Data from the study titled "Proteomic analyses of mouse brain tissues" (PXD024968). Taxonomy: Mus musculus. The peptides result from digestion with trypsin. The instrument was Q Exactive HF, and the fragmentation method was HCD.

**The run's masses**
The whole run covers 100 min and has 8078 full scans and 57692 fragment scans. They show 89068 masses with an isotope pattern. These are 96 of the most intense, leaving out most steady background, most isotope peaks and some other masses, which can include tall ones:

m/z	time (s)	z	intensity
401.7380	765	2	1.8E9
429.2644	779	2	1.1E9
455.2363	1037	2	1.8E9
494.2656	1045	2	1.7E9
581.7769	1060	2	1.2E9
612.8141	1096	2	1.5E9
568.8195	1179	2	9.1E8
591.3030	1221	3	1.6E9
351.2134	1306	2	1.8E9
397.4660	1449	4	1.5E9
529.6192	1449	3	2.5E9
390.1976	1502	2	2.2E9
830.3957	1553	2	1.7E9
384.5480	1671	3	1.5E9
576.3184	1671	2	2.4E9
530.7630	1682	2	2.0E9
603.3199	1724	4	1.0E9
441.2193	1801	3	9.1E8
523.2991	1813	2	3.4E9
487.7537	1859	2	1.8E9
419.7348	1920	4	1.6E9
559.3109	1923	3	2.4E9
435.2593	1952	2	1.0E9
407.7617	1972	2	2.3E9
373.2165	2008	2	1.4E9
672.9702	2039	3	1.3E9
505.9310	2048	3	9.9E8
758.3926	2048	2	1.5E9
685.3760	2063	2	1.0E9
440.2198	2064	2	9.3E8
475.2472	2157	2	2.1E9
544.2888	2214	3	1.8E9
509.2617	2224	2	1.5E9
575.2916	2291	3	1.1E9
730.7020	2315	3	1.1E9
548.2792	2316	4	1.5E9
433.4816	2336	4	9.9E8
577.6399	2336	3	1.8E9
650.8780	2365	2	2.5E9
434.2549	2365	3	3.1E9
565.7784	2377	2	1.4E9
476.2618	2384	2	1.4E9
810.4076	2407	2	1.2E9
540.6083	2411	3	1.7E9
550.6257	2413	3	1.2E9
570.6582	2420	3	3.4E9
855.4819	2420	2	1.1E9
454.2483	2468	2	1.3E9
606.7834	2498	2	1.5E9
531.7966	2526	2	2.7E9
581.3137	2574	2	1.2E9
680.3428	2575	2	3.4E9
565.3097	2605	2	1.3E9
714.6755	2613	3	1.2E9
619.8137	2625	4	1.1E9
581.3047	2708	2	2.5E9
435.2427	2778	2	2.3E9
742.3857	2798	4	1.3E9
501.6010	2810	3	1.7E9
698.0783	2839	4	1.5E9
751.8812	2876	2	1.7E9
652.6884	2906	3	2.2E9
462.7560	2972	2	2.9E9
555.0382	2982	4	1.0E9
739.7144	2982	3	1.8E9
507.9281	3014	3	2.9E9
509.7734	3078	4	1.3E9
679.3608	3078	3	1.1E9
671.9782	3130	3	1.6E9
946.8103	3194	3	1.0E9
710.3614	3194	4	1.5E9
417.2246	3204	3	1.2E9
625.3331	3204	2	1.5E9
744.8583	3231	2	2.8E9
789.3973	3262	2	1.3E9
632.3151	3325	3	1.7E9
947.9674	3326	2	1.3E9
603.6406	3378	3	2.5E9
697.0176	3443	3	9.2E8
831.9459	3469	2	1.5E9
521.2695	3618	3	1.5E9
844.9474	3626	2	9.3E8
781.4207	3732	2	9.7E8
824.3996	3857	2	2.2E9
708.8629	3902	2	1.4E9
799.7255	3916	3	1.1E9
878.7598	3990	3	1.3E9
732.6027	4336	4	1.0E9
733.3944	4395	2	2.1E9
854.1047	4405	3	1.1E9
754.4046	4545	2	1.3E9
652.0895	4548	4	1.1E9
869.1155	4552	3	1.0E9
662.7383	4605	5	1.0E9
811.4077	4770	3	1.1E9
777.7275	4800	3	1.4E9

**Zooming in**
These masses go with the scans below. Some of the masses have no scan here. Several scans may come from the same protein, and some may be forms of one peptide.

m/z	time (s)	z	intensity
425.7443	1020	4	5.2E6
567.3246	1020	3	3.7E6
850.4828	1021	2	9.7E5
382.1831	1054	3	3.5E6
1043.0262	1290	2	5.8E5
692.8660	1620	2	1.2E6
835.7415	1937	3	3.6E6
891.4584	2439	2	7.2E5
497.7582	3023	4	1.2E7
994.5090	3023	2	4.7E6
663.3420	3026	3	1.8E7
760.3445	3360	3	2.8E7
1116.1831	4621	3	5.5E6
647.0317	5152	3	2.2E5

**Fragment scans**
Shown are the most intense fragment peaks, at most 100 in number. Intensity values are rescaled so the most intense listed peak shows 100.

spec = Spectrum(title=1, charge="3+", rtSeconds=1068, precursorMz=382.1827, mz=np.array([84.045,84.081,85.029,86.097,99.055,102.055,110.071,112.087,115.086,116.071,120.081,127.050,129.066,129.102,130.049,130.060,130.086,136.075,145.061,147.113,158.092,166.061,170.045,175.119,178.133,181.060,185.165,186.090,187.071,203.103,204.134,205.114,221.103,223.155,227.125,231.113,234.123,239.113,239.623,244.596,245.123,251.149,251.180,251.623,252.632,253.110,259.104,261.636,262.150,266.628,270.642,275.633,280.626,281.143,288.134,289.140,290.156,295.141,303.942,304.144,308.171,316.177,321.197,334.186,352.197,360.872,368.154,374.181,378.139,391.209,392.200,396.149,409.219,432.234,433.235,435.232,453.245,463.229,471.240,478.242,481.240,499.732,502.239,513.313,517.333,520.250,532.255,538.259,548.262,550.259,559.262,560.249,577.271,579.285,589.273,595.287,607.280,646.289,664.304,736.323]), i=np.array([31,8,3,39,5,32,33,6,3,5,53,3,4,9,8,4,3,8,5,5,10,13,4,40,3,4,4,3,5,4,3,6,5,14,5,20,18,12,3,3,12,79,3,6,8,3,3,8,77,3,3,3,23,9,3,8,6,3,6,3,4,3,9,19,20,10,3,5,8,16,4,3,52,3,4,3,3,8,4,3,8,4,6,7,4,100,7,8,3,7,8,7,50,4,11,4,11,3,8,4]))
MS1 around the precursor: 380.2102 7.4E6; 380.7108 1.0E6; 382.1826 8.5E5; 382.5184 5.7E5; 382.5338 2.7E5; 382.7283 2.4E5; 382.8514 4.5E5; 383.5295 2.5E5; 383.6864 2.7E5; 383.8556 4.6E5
Candidates, best first:
#1 NEYLSEFSR	0.90
Fragment annotation:
* 520.250 = b4
* 262.150 = y2
* 120.081 = imm. F
* 409.219 = y3
* 175.119 = y1
* 86.097 = imm. L/I
* 102.055 = imm. E
* 84.045 = imm. E-H2O
* 391.209 = y3-H2O
* 245.123 = y2-NH3
* 607.280 = b5
* 589.273 = b5-H2O
* 158.092 = y1-NH3
* 136.075 = imm. Y
* 538.259 = y4
* 205.114 = y3++
* 502.239 = b4-H2O
* 112.087 = imm. R-NH3
* 392.200 = y3-NH3
* 736.323 = b6
* 304.144 = y5-H2O++

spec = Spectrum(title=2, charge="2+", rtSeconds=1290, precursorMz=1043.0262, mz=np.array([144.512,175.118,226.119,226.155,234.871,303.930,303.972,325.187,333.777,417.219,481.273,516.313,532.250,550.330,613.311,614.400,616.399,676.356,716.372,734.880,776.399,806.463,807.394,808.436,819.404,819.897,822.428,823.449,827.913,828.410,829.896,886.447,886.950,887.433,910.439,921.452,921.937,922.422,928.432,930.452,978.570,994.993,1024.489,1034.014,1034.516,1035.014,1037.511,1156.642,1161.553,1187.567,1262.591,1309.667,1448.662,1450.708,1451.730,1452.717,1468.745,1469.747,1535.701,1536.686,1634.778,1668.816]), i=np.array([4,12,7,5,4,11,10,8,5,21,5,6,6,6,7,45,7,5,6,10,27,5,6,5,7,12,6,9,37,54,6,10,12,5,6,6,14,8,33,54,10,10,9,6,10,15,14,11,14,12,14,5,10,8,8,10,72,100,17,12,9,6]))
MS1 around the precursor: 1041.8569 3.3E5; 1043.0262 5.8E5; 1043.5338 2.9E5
Candidates, best first:
#1 PKPQVSWTHNGHALDNQR	0.99
Fragment annotation:
* 930.452 = y16++
* 417.219 = y3
* 1535.701 = y13
* 1035.014 = prec-NH3++ iso1
* 921.937 = y16-NH3++
* 1161.553 = y10
* 1262.591 = y11
* 175.118 = y1
* 1034.516 = prec-NH3++
* 1448.662 = y12
* 1024.489 = y9
* 1634.778 = y14
* 823.449 = b7
* 325.187 = internal-PQV
* 910.439 = y8
* 1034.014 = prec-H2O++
* 532.250 = y4
* 921.452 = y16-H2O++
* 1668.816 = b15
* 716.372 = y6
* 550.330 = b5
* 226.155 = b2

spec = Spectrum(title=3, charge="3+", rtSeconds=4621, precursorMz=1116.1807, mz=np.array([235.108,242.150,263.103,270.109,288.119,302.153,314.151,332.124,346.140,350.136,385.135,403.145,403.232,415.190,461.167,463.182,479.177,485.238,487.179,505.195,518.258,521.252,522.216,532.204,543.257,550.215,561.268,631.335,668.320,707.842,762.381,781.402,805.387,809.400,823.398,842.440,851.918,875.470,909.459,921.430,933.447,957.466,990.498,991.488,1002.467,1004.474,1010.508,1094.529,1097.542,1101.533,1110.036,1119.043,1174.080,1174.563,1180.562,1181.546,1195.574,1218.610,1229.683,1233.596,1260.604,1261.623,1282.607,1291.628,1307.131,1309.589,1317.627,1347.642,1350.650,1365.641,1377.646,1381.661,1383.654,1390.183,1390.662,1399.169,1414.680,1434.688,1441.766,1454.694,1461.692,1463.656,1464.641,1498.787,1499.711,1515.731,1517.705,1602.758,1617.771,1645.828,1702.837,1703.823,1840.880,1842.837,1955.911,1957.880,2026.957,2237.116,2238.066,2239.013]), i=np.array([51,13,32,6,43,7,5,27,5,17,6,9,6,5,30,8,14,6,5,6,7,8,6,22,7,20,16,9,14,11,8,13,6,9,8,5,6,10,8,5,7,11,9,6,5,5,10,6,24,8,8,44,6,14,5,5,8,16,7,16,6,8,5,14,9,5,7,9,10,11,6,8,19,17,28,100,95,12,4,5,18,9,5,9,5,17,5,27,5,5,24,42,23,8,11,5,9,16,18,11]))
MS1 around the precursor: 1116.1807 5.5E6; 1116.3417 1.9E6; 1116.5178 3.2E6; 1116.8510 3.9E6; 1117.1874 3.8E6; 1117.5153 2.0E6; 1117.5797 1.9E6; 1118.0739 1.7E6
Candidates, best first:
#1 DFSEAPSFTQPLADHTSTPGYSTQLFC[Carbamidomethyl]SVR	0.99
Fragment annotation:
* 1399.169 = y25++
* 1414.680 = y12
* 235.108 = a2
* 1119.043 = y20++
* 288.119 = internal-SEA
* 1703.823 = y15
* 263.103 = b2
* 461.167 = b4-H2O
* 1390.662 = y25-NH3++
* 1602.758 = y14
* 332.124 = b3-H2O
* 1097.542 = y9
* 1840.880 = y16
* 532.204 = b5-H2O
* 550.215 = b5
* 350.136 = b3
* 1390.183 = y25-H2O++
* 1515.731 = y13
* 561.268 = internal-PSFTQ
* 1233.596 = y22++
* 668.320 = y5
* 479.177 = b4
* 1174.563 = y21-NH3++
* 781.402 = y6
* 242.150 = internal-QL
* 1434.688 = y26++
* 707.842 = y12++
* 1955.911 = y17
* 1350.650 = y24++
* 1010.508 = y8
* 1307.131 = y23++
* 2026.957 = y18
* 521.252 = y4
* 909.459 = y7
* 1110.036 = y20-H2O++
* 1317.627 = y11
* 270.109 = internal-SEA-H2O
* 1260.604 = y10
* 1174.080 = y21-H2O++

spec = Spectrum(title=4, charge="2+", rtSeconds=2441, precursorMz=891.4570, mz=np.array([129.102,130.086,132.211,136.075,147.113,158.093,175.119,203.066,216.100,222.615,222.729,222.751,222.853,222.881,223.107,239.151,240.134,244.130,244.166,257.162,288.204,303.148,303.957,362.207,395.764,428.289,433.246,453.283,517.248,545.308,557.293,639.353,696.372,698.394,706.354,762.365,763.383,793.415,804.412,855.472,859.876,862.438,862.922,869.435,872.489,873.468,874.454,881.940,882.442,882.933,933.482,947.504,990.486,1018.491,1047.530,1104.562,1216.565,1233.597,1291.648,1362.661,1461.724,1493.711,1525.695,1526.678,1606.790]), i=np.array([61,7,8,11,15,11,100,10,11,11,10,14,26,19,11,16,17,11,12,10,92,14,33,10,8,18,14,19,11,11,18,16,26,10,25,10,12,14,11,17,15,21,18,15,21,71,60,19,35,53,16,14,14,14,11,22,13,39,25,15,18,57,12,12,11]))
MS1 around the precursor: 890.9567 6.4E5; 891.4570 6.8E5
Candidates, best first:
#1 YRAVSEQGVC[Carbamidomethyl]TLEIR via the M+1 peak	0.99
Fragment annotation:
* 175.119 = y1
* 288.204 = y2
* 1493.711 = b13
* 882.442 = prec-NH3++
* 706.354 = b6
* 881.940 = prec-H2O++
* 1461.724 = y13
* 303.148 = b2-NH3
* 947.504 = y8
* 1606.790 = b14
* 136.075 = imm. Y
* 158.093 = y1-NH3

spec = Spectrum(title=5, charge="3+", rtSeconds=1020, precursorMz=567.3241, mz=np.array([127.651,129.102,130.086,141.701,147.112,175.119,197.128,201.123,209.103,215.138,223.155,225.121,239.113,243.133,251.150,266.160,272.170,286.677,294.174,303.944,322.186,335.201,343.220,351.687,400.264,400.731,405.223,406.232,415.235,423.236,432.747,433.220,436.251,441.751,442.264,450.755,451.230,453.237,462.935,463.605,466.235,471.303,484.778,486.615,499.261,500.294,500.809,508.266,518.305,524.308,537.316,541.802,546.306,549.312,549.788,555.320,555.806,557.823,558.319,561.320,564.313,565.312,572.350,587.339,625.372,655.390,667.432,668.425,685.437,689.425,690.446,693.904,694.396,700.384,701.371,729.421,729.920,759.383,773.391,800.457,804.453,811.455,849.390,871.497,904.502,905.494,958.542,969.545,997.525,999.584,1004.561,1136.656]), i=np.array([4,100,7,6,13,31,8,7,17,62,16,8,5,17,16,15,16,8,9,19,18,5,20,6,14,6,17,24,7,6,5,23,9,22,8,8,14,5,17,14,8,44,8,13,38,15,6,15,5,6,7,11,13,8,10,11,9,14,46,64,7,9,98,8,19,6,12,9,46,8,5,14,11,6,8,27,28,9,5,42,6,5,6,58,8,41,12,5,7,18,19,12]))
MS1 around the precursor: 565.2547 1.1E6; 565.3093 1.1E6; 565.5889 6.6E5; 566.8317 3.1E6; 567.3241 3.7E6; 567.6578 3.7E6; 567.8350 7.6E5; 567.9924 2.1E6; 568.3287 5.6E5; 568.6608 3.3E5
Candidates, best first:
#1 ELAHIHKADITAKPR	0.99
Fragment annotation:
* 572.350 = y5
* 561.320 = prec-H2O+++
* 215.138 = a2
* 871.497 = y8
* 685.437 = y6
* 471.303 = y4
* 800.457 = y7
* 499.261 = b9-H2O++
* 175.119 = y1
* 729.920 = y13++ iso1
* 729.421 = y13++
* 406.232 = b7-H2O++
* 433.220 = b4-H2O
* 441.751 = b8-H2O++
* 343.220 = y6++
* 625.372 = y11++
* 999.584 = y9
* 322.186 = internal-LAH
* 209.103 = internal-AH
* 462.935 = y12+++
* 243.133 = b2
* 272.170 = y2
* 223.155 = internal-HI-CO
* 251.150 = internal-HI
* 508.266 = b9++
* 500.294 = y9++
* 266.160 = internal-HK
* 693.904 = y12++
* 451.230 = b4
* 400.264 = y3
* 486.615 = y13+++
* 546.306 = b5-H2O
* 1136.656 = y10
* 667.432 = y6-H2O
* 555.320 = y5-NH3
* 436.251 = y8++
* 555.806 = b10-H2O++
* 225.121 = b2-H2O
* 701.371 = b6
* 450.755 = b8++
* 286.677 = y5++
* 997.525 = b9-H2O
* 415.235 = b7++
* 564.313 = b5
* 524.308 = y14+++
* 423.236 = a4
* 400.731 = y7++
* 811.455 = b7-H2O

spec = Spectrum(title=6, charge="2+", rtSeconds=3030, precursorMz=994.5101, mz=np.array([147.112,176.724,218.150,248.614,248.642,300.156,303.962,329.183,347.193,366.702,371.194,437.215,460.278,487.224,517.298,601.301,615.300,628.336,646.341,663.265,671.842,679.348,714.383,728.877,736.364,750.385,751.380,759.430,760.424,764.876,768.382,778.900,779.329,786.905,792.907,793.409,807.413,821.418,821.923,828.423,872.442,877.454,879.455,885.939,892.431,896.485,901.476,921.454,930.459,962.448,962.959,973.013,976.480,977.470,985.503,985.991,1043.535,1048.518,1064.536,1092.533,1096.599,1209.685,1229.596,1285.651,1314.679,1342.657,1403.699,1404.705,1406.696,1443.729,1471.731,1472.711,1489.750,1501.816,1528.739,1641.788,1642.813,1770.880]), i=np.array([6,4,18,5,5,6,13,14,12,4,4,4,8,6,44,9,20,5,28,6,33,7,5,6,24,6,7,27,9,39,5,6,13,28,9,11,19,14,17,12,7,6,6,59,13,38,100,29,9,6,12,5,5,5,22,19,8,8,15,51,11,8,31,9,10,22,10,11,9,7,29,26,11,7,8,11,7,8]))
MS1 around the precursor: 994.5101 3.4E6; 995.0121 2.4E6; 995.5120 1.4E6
Candidates, best first:
#1 ADSGRYELTVHLEGLEAK	0.99
Fragment annotation:
* 901.476 = y16++
* 885.939 = b16++
* 1092.533 = b10
* 517.298 = y5
* 764.876 = b14++
* 896.485 = y8
* 671.842 = b12++
* 1229.596 = b11
* 921.454 = b17++
* 1471.731 = b13
* 646.341 = y6
* 759.430 = y7
* 736.364 = b13++
* 985.503 = prec-H2O++
* 615.300 = b11++
* 985.991 = prec-NH3++
* 218.150 = y2
* 821.923 = b15++ iso1
* 1064.536 = a10
* 821.418 = b15++
* 329.183 = y3-H2O
* 779.329 = b7
* 347.193 = y3
* 1096.599 = y10
* 1770.880 = b16
* 1209.685 = y11
* 460.278 = y4
* 1528.739 = b14
* 1443.729 = a13
* 879.455 = y8-NH3
* 147.112 = y1
* 300.156 = internal-LEG
* 487.224 = b5
* 628.336 = y6-H2O
* 437.215 = internal-HLEG
* 371.194 = internal-GLEA

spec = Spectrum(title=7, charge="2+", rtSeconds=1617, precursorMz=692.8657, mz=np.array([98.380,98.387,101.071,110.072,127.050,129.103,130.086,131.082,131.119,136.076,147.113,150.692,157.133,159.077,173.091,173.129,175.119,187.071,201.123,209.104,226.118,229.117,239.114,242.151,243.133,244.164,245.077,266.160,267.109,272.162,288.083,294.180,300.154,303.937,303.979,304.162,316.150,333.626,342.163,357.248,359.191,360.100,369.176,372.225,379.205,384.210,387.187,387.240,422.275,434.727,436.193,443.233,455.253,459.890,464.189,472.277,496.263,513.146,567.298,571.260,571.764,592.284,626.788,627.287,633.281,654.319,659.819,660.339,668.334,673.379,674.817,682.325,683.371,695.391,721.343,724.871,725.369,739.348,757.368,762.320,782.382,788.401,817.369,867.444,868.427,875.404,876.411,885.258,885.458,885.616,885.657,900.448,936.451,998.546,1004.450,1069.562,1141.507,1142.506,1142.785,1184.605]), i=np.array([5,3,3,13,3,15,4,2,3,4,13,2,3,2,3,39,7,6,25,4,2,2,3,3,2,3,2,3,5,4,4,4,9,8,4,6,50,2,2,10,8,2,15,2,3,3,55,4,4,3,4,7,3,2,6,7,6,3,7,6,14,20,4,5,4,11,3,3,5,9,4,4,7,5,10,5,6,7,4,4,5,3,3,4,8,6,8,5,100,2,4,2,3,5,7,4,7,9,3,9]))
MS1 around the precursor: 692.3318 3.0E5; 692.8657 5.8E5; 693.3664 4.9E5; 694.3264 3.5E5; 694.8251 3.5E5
Candidates, best first:
#1 SLDAIPDNHKFK	0.99
Fragment annotation:
* 885.458 = y7
* 387.187 = b4
* 316.150 = b3
* 173.129 = a2
* 201.123 = b2
* 592.284 = internal-PDNHK
* 129.103 = y1-H2O
* 369.176 = b4-H2O
* 110.072 = imm. H
* 147.113 = y1
* 673.379 = y5
* 1184.605 = y10
* 300.154 = internal-LDA
* 359.191 = a4
* 868.427 = y7-NH3
* 443.233 = y7++
* 739.348 = internal-PDNHKF
* 464.189 = internal-PDNH
* 187.071 = internal-DA
* 998.546 = y8
* 130.086 = y1-NH3
* 867.444 = y7-H2O
* 294.180 = y2
* 422.275 = y3
* 788.401 = y6
* 266.160 = internal-HK
* 229.117 = internal-LD
* 159.077 = internal-DA-CO

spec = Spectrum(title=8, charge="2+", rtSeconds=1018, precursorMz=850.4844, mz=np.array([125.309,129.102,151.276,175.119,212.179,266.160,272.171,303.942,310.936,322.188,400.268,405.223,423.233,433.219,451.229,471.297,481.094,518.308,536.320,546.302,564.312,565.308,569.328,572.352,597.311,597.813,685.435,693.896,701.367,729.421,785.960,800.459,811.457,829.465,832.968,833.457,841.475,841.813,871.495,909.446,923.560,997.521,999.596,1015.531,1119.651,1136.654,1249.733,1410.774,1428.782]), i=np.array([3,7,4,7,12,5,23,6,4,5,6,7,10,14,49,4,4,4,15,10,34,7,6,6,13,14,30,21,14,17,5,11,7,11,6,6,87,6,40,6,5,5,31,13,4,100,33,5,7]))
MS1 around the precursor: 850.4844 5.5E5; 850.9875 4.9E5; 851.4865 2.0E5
The same neutral mass as scan 5, in a different charge state and at about the same time. Recurring here: that scan's y5, y6, y7, y8, y9, y10, y12++ and y13++.
Candidates, best first:
#1 ELAHIHKADITAKPR	0.99
Fragment annotation:
* 1136.654 = y10
* 841.475 = prec-H2O++
* 451.229 = b4
* 871.495 = y8
* 564.312 = b5
* 1249.733 = y11
* 999.596 = y9
* 685.435 = y6
* 272.171 = y2
* 693.896 = y12++
* 729.421 = y13++
* 536.320 = a5
* 701.367 = b6
* 433.219 = b4-H2O
* 1015.531 = b9
* 829.465 = b7
* 800.459 = y7
* 546.302 = b5-H2O
* 423.233 = a4
* 811.457 = b7-H2O
* 175.119 = y1
* 1428.782 = b13
* 400.268 = y3
* 572.352 = y5
* 266.160 = internal-HK
* 1410.774 = b13-H2O
* 785.960 = y14++
* 997.521 = b9-H2O
* 322.188 = internal-LAH
* 471.297 = y4

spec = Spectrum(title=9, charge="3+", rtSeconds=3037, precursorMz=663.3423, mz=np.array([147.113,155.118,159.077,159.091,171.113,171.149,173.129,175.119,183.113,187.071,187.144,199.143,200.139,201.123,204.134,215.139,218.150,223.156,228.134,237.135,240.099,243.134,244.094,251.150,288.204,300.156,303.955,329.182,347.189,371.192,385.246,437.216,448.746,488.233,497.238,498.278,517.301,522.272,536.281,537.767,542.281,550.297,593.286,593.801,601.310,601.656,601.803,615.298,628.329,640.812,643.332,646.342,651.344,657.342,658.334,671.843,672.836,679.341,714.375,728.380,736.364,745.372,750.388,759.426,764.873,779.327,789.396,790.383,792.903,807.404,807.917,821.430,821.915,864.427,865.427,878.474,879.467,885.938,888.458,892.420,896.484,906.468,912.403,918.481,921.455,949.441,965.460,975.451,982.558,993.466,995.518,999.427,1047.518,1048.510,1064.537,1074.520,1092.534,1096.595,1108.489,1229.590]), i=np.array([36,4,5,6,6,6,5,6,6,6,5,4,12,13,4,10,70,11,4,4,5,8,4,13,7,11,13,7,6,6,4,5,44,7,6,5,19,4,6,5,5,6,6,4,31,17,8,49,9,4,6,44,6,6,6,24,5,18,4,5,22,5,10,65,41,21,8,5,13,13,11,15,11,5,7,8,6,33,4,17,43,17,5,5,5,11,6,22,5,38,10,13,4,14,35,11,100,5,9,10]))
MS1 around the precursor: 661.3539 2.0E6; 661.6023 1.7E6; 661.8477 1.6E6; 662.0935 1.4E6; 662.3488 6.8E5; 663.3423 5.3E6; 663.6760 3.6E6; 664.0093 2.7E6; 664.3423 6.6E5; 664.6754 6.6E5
Same neutral mass as scan 6, at another charge and at about the same time. Shared peaks include that scan's y1, y2, y3, y5, y6, y7, y8 and y10.
Candidates, best first:
#1 ADSGRYELTVHLEGLEAK	0.99
Fragment annotation:
* 1092.534 = b10
* 218.150 = y2
* 759.426 = y7
* 615.298 = b11++
* 448.746 = y8++
* 646.342 = y6
* 896.484 = y8
* 764.873 = b14++
* 993.466 = b9
* 147.113 = y1
* 1064.537 = a10
* 885.938 = b16++
* 671.843 = b12++
* 975.451 = b9-H2O
* 736.364 = b13++
* 779.327 = b7
* 517.301 = y5
* 892.420 = b8
* 201.123 = y2-NH3
* 251.150 = internal-HL
* 200.139 = y2-H2O
* 1074.520 = b10-H2O
* 223.156 = internal-HL-CO
* 300.156 = internal-LEG
* 1229.590 = b11
* 215.139 = internal-LT
* 628.329 = y6-H2O
* 878.474 = y8-H2O
* 243.134 = internal-EL
* 488.233 = b9-H2O++
* 329.182 = y3-H2O
* 187.071 = b2
* 879.467 = y8-NH3
* 371.192 = internal-GLEA
* 657.342 = prec-H2O+++
* 347.189 = y3
* 497.238 = b9++
* 171.113 = internal-GL
* 498.278 = y9++
* 1096.595 = y10
* 921.455 = b17++
* 159.077 = a2
* 437.216 = internal-HLEG
* 537.767 = b10-H2O++
* 864.427 = a8
* 187.144 = internal-LT-CO
* 237.135 = internal-VH

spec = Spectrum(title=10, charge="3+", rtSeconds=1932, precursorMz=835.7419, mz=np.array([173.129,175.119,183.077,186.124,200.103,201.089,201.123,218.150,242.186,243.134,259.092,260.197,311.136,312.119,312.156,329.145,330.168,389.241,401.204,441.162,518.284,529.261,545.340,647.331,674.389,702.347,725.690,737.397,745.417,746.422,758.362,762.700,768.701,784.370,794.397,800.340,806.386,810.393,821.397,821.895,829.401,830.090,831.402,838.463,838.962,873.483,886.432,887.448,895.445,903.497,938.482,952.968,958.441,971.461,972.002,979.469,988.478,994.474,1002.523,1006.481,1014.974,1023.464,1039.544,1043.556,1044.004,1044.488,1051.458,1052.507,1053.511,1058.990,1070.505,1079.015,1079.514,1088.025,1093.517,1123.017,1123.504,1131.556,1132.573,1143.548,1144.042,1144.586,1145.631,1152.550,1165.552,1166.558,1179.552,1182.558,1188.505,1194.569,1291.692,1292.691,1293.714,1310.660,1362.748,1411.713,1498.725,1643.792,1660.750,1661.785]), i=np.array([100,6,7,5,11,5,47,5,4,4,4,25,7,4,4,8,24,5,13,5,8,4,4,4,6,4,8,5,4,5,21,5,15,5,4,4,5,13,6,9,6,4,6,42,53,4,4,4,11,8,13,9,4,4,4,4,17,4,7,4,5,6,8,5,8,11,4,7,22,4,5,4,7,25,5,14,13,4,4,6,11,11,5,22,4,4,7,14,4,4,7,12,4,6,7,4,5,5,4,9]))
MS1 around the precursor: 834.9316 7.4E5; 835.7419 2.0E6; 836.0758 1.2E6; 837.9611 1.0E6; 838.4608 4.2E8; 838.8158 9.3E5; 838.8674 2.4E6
Candidates, best first: unknown

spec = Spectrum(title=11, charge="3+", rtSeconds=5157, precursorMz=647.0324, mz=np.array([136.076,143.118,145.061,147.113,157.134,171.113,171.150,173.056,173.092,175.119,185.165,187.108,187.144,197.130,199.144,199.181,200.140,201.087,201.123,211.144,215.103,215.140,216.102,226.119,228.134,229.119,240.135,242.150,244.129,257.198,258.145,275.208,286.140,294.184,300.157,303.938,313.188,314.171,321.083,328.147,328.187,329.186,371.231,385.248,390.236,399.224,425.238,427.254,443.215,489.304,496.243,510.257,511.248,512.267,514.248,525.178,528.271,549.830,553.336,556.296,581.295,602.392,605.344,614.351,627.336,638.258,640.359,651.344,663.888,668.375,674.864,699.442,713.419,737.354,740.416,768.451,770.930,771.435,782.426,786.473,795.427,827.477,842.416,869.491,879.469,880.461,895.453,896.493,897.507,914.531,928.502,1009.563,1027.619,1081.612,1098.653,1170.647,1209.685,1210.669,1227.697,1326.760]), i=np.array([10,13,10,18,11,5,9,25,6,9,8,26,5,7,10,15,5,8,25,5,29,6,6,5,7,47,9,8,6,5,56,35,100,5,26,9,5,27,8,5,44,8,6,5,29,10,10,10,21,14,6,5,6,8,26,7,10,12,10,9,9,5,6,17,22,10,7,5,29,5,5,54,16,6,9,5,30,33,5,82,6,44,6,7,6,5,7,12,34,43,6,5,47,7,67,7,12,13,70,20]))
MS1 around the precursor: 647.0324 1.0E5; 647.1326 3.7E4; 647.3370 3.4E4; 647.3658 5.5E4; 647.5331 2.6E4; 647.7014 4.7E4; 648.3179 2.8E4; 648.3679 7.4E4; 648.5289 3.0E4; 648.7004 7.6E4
Candidates, best first:
#1 DGLLDVVEALQSPLVDKK	0.99
Fragment annotation:
* 286.140 = b3
* 786.473 = y7
* 1227.697 = y11
* 1098.653 = y10
* 258.145 = a3
* 699.442 = y6
* 1027.619 = y9
* 229.119 = internal-LD
* 328.187 = internal-LDV
* 827.477 = y15++
* 914.531 = y8
* 275.208 = y2
* 897.507 = y8-NH3
* 771.435 = y14++ iso1
* 770.930 = y14++
* 663.888 = y12++
* 215.103 = internal-DV
* 390.236 = y3
* 314.171 = internal-DVV
* 187.108 = y3-NH3++
* 514.248 = b5
* 300.157 = internal-VEA
* 173.056 = b2
* 201.123 = internal-LD-CO
* 443.215 = internal-DVVE
* 1326.760 = y12
* 147.113 = y1
* 614.351 = y11++
* 713.419 = y13++
* 489.304 = y4
* 143.118 = internal-GL-CO
* 1210.669 = y11-NH3
* 1209.685 = y11-H2O
* 549.830 = y10++
* 425.238 = internal-PLVD
* 145.061 = a2
* 399.224 = b4
* 199.144 = internal-VV
* 553.336 = internal-PLVDK
* 427.254 = internal-LDVV
* 171.150 = internal-VV-CO
* 201.087 = internal-EA
* 242.150 = internal-LQ
* 605.344 = y11-H2O++
* 496.243 = b5-H2O
* 371.231 = a4
* 173.092 = internal-EA-CO
* 244.129 = internal-DK
* 313.188 = internal-ALQ
* 211.144 = internal-PL
* 171.113 = internal-GL
* 257.198 = y2-H2O
* 602.392 = y5

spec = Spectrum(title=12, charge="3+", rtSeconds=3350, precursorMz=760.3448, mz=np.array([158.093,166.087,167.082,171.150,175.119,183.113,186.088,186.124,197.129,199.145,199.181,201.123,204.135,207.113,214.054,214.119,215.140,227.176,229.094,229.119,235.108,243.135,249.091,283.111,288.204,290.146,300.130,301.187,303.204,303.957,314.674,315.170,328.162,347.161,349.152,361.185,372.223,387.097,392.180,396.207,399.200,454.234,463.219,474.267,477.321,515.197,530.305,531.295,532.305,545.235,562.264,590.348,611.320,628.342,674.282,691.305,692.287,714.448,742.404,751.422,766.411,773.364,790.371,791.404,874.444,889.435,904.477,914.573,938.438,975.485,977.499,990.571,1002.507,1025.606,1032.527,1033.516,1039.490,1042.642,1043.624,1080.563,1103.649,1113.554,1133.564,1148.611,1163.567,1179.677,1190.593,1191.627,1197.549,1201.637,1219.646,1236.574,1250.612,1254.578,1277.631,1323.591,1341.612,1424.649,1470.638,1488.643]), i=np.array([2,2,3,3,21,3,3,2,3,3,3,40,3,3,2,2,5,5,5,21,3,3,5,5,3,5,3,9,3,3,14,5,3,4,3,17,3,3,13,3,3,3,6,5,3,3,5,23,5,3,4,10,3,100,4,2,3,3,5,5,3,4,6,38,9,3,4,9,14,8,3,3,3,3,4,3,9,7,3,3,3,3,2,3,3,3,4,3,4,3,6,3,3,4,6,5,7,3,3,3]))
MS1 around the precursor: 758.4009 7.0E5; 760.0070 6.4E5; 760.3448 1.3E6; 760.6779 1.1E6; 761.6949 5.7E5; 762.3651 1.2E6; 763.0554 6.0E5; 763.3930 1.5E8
Candidates, best first: unknown

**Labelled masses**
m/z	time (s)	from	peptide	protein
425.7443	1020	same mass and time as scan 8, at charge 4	ELAHIHKADITAKPR	Mybph
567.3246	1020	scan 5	ELAHIHKADITAKPR	Mybph
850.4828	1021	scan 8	ELAHIHKADITAKPR	Mybph
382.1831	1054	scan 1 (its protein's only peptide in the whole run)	NEYLSEFSR	Or14c40 (rests on one peptide)
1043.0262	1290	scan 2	PKPQVSWTHNGHALDNQR	Mybph
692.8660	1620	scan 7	SLDAIPDNHKFK	Capzb
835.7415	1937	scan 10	not assigned	-
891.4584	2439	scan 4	YRAVSEQGVC[Carbamidomethyl]TLEIR via the M+1 peak	Mybph
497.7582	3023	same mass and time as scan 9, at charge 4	ADSGRYELTVHLEGLEAK	Mybph
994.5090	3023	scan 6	ADSGRYELTVHLEGLEAK	Mybph
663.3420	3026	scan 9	ADSGRYELTVHLEGLEAK	Mybph
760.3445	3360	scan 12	not assigned	-
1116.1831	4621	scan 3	DFSEAPSFTQPLADHTSTPGYSTQLFC[Carbamidomethyl]SVR	Mybph
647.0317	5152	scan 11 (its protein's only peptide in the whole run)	DGLLDVVEALQSPLVDKK	Acot2 (rests on one peptide)

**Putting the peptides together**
- Scans 2, 3, 4, 5, 6, 8 and 9: 5 peptides of Myosin-binding protein H (Mybph, P70402). These scans cover residues 208-225, 245-262, 363-377, 383-412 and 434-448 of its 483 residues.